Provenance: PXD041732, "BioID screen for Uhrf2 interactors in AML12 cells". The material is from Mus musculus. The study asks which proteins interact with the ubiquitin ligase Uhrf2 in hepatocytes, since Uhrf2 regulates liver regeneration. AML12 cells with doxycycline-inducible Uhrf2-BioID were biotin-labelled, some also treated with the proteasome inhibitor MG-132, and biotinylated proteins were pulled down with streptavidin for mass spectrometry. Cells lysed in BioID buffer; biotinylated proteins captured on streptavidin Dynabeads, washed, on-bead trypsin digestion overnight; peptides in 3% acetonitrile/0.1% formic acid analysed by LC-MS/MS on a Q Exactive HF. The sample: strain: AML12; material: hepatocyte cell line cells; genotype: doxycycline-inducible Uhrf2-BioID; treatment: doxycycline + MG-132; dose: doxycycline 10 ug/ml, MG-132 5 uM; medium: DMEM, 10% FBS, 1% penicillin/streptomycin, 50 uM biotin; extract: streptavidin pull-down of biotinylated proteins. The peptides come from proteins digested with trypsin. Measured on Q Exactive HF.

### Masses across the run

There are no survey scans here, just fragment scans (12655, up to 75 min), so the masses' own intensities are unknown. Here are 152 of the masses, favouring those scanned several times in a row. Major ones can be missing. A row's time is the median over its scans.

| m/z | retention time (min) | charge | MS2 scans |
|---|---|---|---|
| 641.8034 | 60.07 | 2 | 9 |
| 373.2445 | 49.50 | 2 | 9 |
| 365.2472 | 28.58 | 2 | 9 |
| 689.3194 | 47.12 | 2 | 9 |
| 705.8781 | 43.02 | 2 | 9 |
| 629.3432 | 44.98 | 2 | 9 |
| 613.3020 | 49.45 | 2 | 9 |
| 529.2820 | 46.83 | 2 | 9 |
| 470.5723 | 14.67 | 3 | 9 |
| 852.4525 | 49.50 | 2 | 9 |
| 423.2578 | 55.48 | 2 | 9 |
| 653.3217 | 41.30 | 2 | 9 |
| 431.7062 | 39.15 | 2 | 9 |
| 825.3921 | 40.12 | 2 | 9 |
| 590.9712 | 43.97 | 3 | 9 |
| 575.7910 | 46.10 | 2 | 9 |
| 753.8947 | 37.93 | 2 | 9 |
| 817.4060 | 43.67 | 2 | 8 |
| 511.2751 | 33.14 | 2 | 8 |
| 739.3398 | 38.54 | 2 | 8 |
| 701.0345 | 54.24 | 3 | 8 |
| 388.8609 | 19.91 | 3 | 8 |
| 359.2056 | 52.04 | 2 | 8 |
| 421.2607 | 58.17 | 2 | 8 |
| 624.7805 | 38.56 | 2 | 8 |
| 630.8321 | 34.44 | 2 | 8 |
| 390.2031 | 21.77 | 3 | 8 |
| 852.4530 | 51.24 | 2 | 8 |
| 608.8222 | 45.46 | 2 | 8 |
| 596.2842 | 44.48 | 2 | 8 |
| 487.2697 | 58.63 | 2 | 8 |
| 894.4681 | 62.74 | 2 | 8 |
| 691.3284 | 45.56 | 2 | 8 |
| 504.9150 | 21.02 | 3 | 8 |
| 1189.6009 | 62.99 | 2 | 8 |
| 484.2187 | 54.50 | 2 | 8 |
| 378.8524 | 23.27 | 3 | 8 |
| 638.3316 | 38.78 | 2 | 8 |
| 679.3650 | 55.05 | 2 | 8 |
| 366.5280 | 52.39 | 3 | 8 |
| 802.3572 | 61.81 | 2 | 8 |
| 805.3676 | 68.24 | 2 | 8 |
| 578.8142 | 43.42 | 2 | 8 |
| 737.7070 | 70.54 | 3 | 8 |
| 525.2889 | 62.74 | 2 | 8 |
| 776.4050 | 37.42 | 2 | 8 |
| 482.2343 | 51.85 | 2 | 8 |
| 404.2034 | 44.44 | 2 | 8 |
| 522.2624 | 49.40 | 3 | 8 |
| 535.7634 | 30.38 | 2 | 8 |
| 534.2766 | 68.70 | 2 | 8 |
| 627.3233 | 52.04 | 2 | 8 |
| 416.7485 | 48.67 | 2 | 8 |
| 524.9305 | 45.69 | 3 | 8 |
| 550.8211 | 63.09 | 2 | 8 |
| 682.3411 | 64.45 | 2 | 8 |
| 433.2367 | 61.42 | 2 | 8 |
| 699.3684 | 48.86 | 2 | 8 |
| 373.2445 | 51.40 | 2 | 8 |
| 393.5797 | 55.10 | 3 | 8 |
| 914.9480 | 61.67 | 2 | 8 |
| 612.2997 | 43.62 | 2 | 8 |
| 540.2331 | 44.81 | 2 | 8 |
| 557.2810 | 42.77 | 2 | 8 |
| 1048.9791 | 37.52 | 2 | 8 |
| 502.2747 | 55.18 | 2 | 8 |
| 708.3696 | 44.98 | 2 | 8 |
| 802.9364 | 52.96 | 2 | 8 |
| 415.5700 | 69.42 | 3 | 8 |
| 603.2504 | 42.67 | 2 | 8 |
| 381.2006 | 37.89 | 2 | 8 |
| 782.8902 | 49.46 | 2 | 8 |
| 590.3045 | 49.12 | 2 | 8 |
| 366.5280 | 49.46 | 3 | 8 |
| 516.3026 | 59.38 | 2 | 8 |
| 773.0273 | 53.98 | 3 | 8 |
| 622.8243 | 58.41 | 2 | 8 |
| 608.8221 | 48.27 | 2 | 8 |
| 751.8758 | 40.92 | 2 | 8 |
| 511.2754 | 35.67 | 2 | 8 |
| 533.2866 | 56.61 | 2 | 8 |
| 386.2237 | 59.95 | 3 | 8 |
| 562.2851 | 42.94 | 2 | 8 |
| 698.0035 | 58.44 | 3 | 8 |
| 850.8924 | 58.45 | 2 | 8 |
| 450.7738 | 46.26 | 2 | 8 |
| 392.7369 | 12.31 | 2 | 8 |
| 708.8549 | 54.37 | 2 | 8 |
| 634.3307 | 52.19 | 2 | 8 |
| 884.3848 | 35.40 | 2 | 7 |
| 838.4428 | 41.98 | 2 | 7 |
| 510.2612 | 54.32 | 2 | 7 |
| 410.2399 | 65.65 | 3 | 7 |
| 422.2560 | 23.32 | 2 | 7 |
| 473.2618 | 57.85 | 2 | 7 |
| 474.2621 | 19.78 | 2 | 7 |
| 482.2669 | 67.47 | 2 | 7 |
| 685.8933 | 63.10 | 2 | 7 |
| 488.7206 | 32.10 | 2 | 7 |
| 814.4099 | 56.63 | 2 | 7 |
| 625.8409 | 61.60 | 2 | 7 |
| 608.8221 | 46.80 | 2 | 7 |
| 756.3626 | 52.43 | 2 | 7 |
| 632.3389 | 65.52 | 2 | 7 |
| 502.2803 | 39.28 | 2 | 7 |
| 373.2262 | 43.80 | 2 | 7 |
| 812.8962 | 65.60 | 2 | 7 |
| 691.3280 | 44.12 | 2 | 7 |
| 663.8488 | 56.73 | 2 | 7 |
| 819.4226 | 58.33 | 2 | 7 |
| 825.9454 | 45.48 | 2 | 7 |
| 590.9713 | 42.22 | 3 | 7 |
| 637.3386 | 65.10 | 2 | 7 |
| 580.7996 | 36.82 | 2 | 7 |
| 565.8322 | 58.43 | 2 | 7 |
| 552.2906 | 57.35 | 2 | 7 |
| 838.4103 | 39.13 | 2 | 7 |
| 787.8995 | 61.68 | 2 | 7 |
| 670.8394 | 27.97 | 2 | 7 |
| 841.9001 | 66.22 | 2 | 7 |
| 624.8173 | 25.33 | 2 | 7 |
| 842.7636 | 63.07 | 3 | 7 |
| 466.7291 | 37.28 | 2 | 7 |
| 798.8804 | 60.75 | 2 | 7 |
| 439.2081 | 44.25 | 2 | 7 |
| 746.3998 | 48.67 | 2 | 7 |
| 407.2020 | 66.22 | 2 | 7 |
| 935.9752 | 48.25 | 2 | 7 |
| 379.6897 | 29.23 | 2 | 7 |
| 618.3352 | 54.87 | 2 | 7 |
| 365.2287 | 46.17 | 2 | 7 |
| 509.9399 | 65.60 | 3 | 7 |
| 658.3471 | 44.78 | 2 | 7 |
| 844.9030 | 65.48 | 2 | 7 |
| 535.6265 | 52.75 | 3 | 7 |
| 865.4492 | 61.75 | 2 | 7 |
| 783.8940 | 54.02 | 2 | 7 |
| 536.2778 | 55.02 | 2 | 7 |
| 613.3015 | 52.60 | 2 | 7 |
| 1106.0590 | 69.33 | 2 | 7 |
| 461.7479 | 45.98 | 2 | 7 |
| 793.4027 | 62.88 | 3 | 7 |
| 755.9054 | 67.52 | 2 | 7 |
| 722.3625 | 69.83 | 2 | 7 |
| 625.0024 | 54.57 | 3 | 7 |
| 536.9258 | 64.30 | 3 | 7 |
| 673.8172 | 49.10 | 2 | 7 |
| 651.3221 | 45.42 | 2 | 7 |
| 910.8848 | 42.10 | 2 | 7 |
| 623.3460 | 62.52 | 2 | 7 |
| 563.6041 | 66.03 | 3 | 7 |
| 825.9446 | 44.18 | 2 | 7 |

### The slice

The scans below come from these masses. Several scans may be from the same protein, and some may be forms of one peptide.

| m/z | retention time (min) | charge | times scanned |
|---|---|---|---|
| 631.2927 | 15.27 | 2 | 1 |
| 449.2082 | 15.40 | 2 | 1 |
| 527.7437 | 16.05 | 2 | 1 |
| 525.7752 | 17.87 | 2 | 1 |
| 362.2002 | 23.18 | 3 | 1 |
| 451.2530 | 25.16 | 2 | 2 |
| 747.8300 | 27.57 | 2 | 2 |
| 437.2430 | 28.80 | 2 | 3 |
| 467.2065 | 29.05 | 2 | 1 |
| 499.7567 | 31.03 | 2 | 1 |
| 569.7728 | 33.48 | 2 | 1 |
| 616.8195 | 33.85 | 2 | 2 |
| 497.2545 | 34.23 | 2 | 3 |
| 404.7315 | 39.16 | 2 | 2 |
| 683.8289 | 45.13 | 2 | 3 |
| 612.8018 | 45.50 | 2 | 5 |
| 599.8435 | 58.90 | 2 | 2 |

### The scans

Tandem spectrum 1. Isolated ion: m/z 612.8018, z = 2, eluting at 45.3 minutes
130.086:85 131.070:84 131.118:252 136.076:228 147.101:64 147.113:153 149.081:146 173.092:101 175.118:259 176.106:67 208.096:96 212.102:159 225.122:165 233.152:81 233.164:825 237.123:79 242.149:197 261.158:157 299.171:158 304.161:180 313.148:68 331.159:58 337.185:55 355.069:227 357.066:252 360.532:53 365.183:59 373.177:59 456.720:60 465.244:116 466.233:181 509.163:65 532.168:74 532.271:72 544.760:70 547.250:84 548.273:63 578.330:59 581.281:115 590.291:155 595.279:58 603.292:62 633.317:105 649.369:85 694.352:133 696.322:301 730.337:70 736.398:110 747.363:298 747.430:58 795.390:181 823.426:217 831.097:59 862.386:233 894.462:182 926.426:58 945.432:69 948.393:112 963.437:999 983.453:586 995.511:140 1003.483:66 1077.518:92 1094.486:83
Peptide candidates: {"LQGMVTETSMK": "99%"}
Source protein: Kinesin-like protein KIF23 (Kif23, E9Q5G3)
Peak assignments:
130.086	y1-NH3
147.113	y1
225.122	b2-NH3
242.149	b2
299.171	b3
365.183	y3
466.233	y4
547.250	y10-H2O++
595.279	y5
696.322	y6
795.390	y7
926.426	y8
983.453	y9
1094.486	y10-NH3
Probable co-eluting peptide: ASATASSALGFNK (2+, m/z 612.82): y2 261.158, b4 331.159, y4 465.244, y5 578.330, y6 649.369, y7 736.398, y8 823.426, y9 894.462, y10 995.511

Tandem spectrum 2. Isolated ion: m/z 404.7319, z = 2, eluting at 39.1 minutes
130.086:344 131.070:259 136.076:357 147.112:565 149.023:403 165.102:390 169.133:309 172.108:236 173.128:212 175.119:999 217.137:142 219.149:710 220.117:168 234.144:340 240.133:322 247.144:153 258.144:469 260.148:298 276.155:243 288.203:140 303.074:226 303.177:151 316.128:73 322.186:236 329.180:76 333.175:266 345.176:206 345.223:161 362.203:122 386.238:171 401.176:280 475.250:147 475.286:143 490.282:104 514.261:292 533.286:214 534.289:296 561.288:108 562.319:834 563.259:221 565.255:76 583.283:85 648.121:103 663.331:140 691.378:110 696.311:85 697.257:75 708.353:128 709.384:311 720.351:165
Peptide candidates: {"VFSLQSK": "99%"}
Source protein: Histone-lysine N-methyltransferase ASH1L (Ash1l, Q99MY8)
Peak assignments:
130.086	y1-NH3
147.112	y1
219.149	a2
234.144	y2
247.144	b2
329.180	SLQ internal
345.176	y3-NH3
362.203	y3
475.286	y4
562.319	y5
691.378	y6-H2O
709.384	y6

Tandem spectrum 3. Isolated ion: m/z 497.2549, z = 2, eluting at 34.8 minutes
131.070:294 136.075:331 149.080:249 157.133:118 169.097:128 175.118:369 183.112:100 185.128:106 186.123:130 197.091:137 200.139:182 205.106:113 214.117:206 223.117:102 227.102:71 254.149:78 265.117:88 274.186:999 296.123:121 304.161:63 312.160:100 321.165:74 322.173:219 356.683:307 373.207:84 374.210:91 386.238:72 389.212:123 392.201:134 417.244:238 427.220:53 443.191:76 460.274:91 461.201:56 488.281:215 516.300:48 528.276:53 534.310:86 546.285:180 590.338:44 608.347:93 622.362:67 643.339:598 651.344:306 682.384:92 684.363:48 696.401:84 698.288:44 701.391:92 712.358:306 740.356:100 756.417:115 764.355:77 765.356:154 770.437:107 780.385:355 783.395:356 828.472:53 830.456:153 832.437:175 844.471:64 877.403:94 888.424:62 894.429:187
Peptide candidates: {"VNEYVDVR": "99%"}
Source protein: E3 ubiquitin-protein ligase UHRF1 (Uhrf1, Q8VDF2)
Peak assignments:
136.075	immonium Y
175.118	y1
186.123	a2
197.091	b2-NH3
214.117	b2
274.186	y2
389.212	y3
488.281	y4
651.344	y5
780.385	y6
877.403	y7-NH3
894.429	y7

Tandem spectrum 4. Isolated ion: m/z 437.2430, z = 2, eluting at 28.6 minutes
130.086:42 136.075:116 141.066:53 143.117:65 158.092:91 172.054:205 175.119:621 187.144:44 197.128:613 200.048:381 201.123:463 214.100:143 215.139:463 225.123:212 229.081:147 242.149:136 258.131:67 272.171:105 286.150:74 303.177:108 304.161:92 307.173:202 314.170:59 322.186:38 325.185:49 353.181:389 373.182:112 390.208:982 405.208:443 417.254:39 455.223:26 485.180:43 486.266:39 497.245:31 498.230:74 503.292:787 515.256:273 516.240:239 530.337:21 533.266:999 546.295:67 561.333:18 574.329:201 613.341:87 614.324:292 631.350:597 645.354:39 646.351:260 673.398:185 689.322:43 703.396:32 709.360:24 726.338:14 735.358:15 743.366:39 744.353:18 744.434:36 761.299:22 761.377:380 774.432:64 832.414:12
Peptide candidates: {"ELQISQR": "99%"}
Source protein: Integrator complex subunit 1 (Ints1, Q6P4S8)
Peak assignments:
158.092	y1-NH3
175.119	y1
201.123	IS internal
215.139	a2
225.123	b2-H2O
242.149	LQ internal
286.150	y2-NH3
303.177	y2
307.173	y5-H2O++
353.181	b3-H2O
373.182	y3-NH3
390.208	y3
486.266	y4-NH3
503.292	y4
613.341	y5-H2O
614.324	y5-NH3
631.350	y5
744.434	y6

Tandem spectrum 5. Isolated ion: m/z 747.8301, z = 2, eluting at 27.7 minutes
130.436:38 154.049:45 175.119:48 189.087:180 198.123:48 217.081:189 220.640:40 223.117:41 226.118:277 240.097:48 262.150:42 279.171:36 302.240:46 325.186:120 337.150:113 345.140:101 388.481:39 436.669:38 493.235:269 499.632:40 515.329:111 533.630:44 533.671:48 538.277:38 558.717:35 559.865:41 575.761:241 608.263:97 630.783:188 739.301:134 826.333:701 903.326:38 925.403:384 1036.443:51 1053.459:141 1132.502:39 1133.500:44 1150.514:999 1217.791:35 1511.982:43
Peptide candidates: {"SEQPQVSMDSGSSR": "99%"}
Source protein: Histone-lysine N-methyltransferase ASH1L (Ash1l, Q99MY8)
Peak assignments:
175.119	y1
189.087	a2
198.123	QP-CO internal
217.081	b2
226.118	QP internal
262.150	y2
325.186	PQV internal
345.140	b3
493.235	y5
575.761	y11++
608.263	y6
630.783	y12-H2O++
739.301	y7
826.333	y8
925.403	y9
1036.443	y10-NH3
1053.459	y10
1132.502	y11-H2O
1133.500	y11-H2O iso1
1150.514	y11

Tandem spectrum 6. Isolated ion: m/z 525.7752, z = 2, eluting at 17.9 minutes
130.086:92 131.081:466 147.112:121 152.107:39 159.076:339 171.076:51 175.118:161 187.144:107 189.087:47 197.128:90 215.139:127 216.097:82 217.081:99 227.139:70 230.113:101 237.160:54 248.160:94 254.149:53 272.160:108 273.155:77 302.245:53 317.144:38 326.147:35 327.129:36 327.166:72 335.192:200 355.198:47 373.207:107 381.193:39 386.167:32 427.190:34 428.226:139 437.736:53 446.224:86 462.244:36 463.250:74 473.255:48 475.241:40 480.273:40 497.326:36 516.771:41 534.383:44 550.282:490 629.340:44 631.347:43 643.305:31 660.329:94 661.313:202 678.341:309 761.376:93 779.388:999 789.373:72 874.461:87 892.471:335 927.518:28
Peptide candidates: {"SALTQSQSTK": "99%"}
Source protein: BRCA2-interacting transcriptional repressor EMSY (Emsy, Q8BMB0)
Peak assignments:
130.086	y1-NH3
131.081	a2
147.112	y1
159.076	b2
171.076	ST-H2O internal
187.144	LT-CO internal
189.087	ST internal
197.128	LT-H2O internal
215.139	LT internal
216.097	QS internal
230.113	TQ internal
248.160	y2
254.149	b3-H2O
272.160	b3
317.144	TQS internal
335.192	y3
355.198	b4-H2O
373.207	b4
381.193	y7-H2O++
437.736	y8-H2O++
446.224	y4-NH3
463.250	y4
473.255	y9-H2O++
516.771	parent-H2O++
550.282	y5
660.329	y6-H2O
661.313	y6-NH3
678.341	y6
761.376	y7-H2O
779.388	y7
874.461	y8-H2O
892.471	y8

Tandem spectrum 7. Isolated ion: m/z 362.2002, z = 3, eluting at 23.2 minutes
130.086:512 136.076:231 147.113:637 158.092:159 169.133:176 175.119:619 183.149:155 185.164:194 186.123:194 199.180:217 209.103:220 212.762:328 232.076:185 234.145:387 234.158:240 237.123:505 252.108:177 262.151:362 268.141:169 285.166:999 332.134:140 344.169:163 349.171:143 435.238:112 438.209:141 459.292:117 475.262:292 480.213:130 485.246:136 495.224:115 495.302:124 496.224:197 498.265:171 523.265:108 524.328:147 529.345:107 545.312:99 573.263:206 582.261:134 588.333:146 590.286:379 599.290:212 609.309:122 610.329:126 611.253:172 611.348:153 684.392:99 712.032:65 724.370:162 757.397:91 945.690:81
Peptide candidates: {"RQPIDNVSR": "99%"}
Source protein: Integrator complex subunit 1 (Ints1, Q6P4S8)
Peak assignments:
158.092	y1-NH3
175.119	y1
262.151	y2
268.141	b2-NH3
285.166	b2
475.262	y4
495.302	b4
573.263	y5-NH3
590.286	y5
610.329	b5
724.370	b6

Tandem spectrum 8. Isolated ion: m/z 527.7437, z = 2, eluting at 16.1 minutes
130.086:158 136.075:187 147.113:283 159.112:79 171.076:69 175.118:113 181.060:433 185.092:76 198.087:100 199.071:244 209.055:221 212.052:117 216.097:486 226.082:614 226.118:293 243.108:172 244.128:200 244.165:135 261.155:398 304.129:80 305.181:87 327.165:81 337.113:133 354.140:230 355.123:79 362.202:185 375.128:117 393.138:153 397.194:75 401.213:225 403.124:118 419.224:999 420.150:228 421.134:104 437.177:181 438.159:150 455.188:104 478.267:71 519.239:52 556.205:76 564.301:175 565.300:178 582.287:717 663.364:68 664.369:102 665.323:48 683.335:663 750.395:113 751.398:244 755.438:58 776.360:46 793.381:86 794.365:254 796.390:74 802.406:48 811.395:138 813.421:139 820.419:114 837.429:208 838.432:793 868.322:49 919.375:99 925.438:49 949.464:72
Peptide candidates: {"ENQTYGTNK": "99%"}
Source protein: Kinesin-like protein KIF23 (Kif23, E9Q5G3)
Peak assignments:
130.086	y1-NH3
136.075	immonium Y
147.113	y1
216.097	a2
226.082	b2-H2O
243.108	NQ internal
244.128	y2-NH3
261.155	y2
354.140	b3-H2O
355.123	b3-NH3
362.202	y3
397.194	y7-H2O++
401.213	y4-H2O
419.224	y4
455.188	b4-H2O
582.287	y5
665.323	y6-H2O
683.335	y6
793.381	y7-H2O
794.365	y7-NH3
811.395	y7
925.438	y8
Probable co-eluting peptide: SQSSVSTAGTK (2+, m/z 526.77): y3 305.181, y6 564.301, y7 663.364, y8 750.395, y9 837.429

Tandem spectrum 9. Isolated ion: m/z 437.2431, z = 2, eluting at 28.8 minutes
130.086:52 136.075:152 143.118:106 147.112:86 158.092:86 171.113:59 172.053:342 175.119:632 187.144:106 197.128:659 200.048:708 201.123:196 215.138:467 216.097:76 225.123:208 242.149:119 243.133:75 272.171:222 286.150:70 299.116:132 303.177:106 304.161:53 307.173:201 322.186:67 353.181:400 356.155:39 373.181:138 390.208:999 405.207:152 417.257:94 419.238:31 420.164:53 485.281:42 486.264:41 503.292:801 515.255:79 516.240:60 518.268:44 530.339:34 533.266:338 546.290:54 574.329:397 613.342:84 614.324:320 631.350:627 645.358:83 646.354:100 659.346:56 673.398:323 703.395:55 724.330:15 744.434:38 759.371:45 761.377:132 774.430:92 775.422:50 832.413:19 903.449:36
Same precursor as scan 4 and at about the same time. The peaks in common include scan 4's y1, y2, y3, y4, y5 and y6.
Peptide candidates: {"ELQISQR": "99%"}
Source protein: Integrator complex subunit 1 (Ints1, Q6P4S8)
Peak assignments:
158.092	y1-NH3
175.119	y1
201.123	IS internal
215.138	a2
216.097	SQ internal
225.123	b2-H2O
242.149	LQ internal
243.133	b2
286.150	y2-NH3
303.177	y2
307.173	y5-H2O++
353.181	b3-H2O
373.181	y3-NH3
390.208	y3
485.281	y4-H2O
486.264	y4-NH3
503.292	y4
613.342	y5-H2O
614.324	y5-NH3
631.350	y5
744.434	y6

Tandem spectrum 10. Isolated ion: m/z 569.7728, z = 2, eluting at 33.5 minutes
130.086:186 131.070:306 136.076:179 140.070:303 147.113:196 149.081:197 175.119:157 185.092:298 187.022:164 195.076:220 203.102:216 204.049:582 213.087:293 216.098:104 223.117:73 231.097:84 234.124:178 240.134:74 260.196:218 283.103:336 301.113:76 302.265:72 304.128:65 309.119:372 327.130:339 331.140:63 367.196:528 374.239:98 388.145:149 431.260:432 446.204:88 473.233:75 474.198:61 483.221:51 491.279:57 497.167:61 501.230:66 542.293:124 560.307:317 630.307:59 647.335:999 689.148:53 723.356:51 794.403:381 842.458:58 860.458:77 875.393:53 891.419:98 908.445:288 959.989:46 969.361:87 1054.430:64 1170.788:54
Peptide candidates: {"ETNFSEGNLK": "99%"}
Source protein: Histone-lysine N-methyltransferase ASH1L (Ash1l, Q99MY8)
Peak assignments:
130.086	y1-NH3
147.113	y1
203.102	a2
213.087	b2-H2O
216.098	TN internal
231.097	b2
260.196	y2
283.103	EGN-H2O internal
301.113	EGN internal
327.130	b3-H2O
374.239	y3
388.145	SEGN internal
431.260	y4
474.198	b4-H2O
542.293	y5-H2O
560.307	y5
630.307	y6-NH3
647.335	y6
794.403	y7
891.419	y8-NH3
908.445	y8

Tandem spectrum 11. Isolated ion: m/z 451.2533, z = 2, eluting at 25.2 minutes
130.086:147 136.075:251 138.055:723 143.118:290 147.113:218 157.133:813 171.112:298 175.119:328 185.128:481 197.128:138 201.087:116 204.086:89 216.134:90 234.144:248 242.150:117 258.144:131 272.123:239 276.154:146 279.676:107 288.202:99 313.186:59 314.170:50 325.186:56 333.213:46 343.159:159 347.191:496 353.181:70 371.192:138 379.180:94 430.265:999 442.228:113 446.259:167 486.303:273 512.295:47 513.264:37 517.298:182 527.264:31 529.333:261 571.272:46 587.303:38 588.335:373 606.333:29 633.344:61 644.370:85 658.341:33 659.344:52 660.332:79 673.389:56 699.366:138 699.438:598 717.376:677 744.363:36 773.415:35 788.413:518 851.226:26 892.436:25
Peptide candidates: {"LAEAAVAEK": "99%"}
Source protein: Integrator complex subunit 1 (Ints1, Q6P4S8)
Peak assignments:
130.086	y1-NH3
143.118	AV-CO internal
147.113	y1
157.133	a2
171.112	AV internal
185.128	b2
201.087	AE internal
242.150	AAV internal
258.144	y2-H2O
272.123	AEA internal
276.154	y2
313.186	AAVA internal
314.170	b3
343.159	AEAA internal
347.191	y3
371.192	EAAV internal
446.259	y4
517.298	y5
588.335	y6
699.366	y7-H2O
717.376	y7
788.413	y8

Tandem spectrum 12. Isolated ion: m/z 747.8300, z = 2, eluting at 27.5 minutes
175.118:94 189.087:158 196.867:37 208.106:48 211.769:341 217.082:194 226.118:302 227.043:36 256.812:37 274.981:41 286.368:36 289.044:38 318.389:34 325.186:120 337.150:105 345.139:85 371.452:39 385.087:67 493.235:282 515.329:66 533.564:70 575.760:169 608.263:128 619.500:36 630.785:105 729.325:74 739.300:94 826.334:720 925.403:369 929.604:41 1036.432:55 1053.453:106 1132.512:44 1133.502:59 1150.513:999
The same precursor as scan 5 and at about the same time. The peaks in common include that scan's y5, y6, y7, y8, y9, y10, y11 and y11++.
Peptide candidates: {"SEQPQVSMDSGSSR": "99%"}
Source protein: Histone-lysine N-methyltransferase ASH1L (Ash1l, Q99MY8)
Peak assignments:
175.118	y1
189.087	a2
217.082	b2
226.118	QP internal
325.186	PQV internal
345.139	b3
493.235	y5
575.760	y11++
608.263	y6
630.785	y12-H2O++
739.300	y7
826.334	y8
925.403	y9
1036.432	y10-NH3
1053.453	y10
1150.513	y11

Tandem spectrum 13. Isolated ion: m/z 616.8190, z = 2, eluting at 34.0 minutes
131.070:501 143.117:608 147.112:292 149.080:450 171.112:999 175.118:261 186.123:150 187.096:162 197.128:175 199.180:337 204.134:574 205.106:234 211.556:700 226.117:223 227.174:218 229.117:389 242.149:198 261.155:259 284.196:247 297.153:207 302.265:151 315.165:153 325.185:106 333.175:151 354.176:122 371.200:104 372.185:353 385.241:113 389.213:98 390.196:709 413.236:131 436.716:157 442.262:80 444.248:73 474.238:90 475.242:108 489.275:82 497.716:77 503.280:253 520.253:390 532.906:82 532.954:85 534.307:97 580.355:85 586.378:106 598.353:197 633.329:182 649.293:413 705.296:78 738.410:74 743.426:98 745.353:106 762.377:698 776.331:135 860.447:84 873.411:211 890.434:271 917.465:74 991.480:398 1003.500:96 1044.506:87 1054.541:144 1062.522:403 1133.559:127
Peptide candidates: {"VAATQLEMQNK": "99%"}
Source protein: Kinesin-like protein KIF23 (Kif23, E9Q5G3)
Peak assignments:
143.117	a2
147.112	y1
171.112	b2
242.149	b3
261.155	y2
325.185	b4-H2O
371.200	y3-H2O
372.185	y3-NH3
389.213	y3
436.716	y7-H2O++
520.253	y4
649.293	y5
745.353	y6-NH3
762.377	y6
873.411	y7-NH3
890.434	y7
991.480	y8
1044.506	y9-H2O
1062.522	y9
1133.559	y10

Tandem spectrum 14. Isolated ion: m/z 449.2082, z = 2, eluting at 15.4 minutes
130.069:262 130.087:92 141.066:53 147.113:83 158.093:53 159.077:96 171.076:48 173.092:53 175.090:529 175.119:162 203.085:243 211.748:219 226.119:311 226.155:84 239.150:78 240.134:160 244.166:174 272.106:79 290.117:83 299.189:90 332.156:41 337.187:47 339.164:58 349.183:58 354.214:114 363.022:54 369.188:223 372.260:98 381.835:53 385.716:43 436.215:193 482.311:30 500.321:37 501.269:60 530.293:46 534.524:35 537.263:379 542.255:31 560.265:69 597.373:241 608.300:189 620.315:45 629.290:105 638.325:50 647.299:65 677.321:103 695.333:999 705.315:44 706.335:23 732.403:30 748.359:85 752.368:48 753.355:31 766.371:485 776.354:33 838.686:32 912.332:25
Peptide candidates: {"MASATSSSR": "99%"}
Source protein: E3 ubiquitin-protein ligase UHRF1 (Uhrf1, Q8VDF2)
Peak assignments:
141.066	AS-H2O internal
158.093	y1-NH3
159.077	AS internal
173.092	AT internal
175.090	a2
175.119	y1
203.085	b2
272.106	b3-H2O
290.117	b3
332.156	y3-NH3
339.164	y7-H2O++
349.183	y3
436.215	y4
537.263	y5
608.300	y6
677.321	y7-H2O
695.333	y7
748.359	y8-H2O
766.371	y8
Probable co-eluting peptide: RPDPATNK (2+, m/z 449.74): y1 147.113, b3 369.188, y5 530.293, b6 638.325, b7 752.368

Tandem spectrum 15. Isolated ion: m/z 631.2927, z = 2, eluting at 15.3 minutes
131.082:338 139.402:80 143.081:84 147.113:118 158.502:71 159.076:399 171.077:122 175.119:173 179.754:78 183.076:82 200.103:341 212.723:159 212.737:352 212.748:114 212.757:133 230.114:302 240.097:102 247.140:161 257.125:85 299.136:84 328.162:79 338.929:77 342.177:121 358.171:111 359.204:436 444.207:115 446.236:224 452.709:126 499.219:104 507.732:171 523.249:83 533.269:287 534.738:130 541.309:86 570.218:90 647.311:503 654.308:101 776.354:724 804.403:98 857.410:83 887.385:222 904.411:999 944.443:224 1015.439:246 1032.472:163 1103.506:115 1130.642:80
Peptide candidates: {"SAAQQENSSPSR": "99%"}
Source protein: CDKN2A-interacting protein (Cdkn2aip, Q8BI72)
Peak assignments:
131.082	a2
143.081	AA internal
159.076	b2
175.119	y1
200.103	AQ internal
230.114	b3
257.125	QQ internal
328.162	AQQ internal
342.177	y3-NH3
358.171	b4
359.204	y3
446.236	y4
452.709	y8++
507.732	y9-H2O++
533.269	y5
647.311	y6
776.354	y7
887.385	y8-NH3
904.411	y8
1015.439	y9-NH3
1032.472	y9
1103.506	y10

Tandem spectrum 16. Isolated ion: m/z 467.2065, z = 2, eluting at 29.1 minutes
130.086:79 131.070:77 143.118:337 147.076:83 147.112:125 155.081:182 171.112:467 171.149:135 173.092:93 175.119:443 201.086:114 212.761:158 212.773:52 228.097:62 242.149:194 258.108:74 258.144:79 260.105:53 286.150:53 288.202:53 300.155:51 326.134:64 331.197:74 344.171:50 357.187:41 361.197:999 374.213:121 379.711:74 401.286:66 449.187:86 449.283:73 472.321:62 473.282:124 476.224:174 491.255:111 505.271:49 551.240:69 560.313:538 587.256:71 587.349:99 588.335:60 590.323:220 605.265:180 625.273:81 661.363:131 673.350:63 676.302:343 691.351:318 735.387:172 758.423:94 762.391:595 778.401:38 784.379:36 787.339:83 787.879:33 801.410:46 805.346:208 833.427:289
Peptide candidates: {"GAEAEDWR": "99%"}
Source protein: E3 ubiquitin-protein ligase UHRF1 (Uhrf1, Q8VDF2)
Peak assignments:
175.119	y1
258.108	b3
344.171	y2-NH3
361.197	y2
476.224	y3
587.256	y4-H2O
605.265	y4
676.302	y5
787.339	y6-H2O
805.346	y6
Probable co-eluting peptide: VAAMSVAQR (2+, m/z 466.75): b2 171.112, b3 242.149, y3 374.213, y4 473.282, y5 560.313, y6 691.351, y7 762.391, y8 833.427

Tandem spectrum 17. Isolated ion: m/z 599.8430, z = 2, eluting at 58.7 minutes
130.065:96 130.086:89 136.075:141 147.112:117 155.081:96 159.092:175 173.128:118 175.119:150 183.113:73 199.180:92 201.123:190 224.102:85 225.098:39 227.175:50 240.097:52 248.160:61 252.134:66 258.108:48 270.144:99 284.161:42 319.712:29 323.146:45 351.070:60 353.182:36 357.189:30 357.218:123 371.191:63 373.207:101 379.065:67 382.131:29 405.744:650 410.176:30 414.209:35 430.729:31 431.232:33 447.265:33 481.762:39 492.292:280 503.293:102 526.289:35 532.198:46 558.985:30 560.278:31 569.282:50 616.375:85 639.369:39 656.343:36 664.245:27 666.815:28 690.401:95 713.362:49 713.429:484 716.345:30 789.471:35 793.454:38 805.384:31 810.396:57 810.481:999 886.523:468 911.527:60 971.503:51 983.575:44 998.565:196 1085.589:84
Peptide candidates: {"LSSTPPLSALGR": "99%"}
Source protein: Integrator complex subunit 1 (Ints1, Q6P4S8)
Peak assignments:
173.128	a2
175.119	y1
183.113	b2-H2O
201.123	b2
270.144	b3-H2O
357.218	y7++
371.191	b4-H2O
405.744	y8++
447.265	y9-H2O++
503.293	y5
616.375	y6
713.429	y7
793.454	y8-NH3
810.481	y8
911.527	y9
998.565	y10
1085.589	y11

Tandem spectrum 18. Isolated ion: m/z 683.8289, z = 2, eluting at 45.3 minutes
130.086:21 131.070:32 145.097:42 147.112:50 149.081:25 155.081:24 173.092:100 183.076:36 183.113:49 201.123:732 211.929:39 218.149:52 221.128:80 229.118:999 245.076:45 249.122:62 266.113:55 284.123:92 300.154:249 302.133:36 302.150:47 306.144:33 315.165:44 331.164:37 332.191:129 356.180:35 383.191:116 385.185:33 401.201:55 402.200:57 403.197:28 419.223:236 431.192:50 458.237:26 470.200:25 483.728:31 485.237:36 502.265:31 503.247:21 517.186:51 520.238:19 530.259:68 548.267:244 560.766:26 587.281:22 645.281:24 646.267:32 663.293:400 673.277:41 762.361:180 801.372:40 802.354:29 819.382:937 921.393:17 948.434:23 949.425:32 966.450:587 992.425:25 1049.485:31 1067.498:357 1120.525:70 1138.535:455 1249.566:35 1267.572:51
Peptide candidates: none found

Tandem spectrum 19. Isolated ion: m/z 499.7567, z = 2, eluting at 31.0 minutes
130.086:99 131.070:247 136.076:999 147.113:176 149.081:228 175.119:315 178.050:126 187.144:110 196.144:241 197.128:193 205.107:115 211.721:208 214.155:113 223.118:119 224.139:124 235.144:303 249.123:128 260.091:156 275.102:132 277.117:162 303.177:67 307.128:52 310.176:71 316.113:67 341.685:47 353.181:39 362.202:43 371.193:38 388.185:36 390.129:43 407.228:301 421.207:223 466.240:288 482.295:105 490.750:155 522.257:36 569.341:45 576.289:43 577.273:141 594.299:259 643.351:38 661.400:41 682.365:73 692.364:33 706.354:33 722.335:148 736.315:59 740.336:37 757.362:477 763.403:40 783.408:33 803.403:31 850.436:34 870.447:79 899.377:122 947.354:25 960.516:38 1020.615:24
Peptide candidates: {"QLYQYQR": "99%"}
Source protein: Integrator complex subunit 1 (Ints1, Q6P4S8)
Peak assignments:
136.076	immonium Y
175.119	y1
214.155	a2
224.139	b2-H2O
303.177	y2
388.185	b3-NH3
466.240	y3
490.750	parent-H2O++
576.289	y4-H2O
577.273	y4-NH3
594.299	y4
740.336	y5-NH3
757.362	y5
870.447	y6

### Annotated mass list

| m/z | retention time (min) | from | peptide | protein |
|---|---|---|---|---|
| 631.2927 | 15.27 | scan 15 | SAAQQENSSPSR | Cdkn2aip |
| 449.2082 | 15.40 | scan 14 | MASATSSSR | Uhrf1 |
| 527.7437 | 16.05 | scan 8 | ENQTYGTNK | Kif23 |
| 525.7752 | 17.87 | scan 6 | SALTQSQSTK | Emsy |
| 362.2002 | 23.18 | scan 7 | RQPIDNVSR | Ints1 |
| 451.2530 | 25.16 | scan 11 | LAEAAVAEK | Ints1 |
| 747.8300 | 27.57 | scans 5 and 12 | SEQPQVSMDSGSSR | Ash1l |
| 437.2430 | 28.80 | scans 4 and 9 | ELQISQR | Ints1 |
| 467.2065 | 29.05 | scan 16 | GAEAEDWR | Uhrf1 |
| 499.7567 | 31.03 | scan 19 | QLYQYQR | Ints1 |
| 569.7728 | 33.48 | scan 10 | ETNFSEGNLK | Ash1l |
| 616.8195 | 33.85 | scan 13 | VAATQLEMQNK | Kif23 |
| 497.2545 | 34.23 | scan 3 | VNEYVDVR | Uhrf1 |
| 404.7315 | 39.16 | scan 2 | VFSLQSK | Ash1l |
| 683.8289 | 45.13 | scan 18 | unassigned | - |
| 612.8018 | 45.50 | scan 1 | LQGMVTETSMK | Kif23 |
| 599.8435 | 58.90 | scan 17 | LSSTPPLSALGR | Ints1 |

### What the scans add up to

- Scans 1, 8 and 13: 3 peptides of Kinesin-like protein KIF23 (Kif23, E9Q5G3). These scans cover residues 376-384, 615-625 and 634-644 of its 953 residues.
- Scans 2, 5, 10 and 12: 3 peptides of Histone-lysine N-methyltransferase ASH1L (Ash1l, Q99MY8). These scans cover residues 76-85, 852-858 and 1492-1505 of its 2958 residues.
- Scans 3, 14 and 16: 3 peptides of E3 ubiquitin-protein ligase UHRF1 (Uhrf1, Q8VDF2). These scans cover residues 133-140, 391-399 and 525-532 of its 782 residues.
- Scans 4, 7, 9, 11, 17 and 19: 5 peptides of Integrator complex subunit 1 (Ints1, Q6P4S8). These scans cover residues 80-100, 342-350, 797-803 and 1440-1446 of its 2195 residues.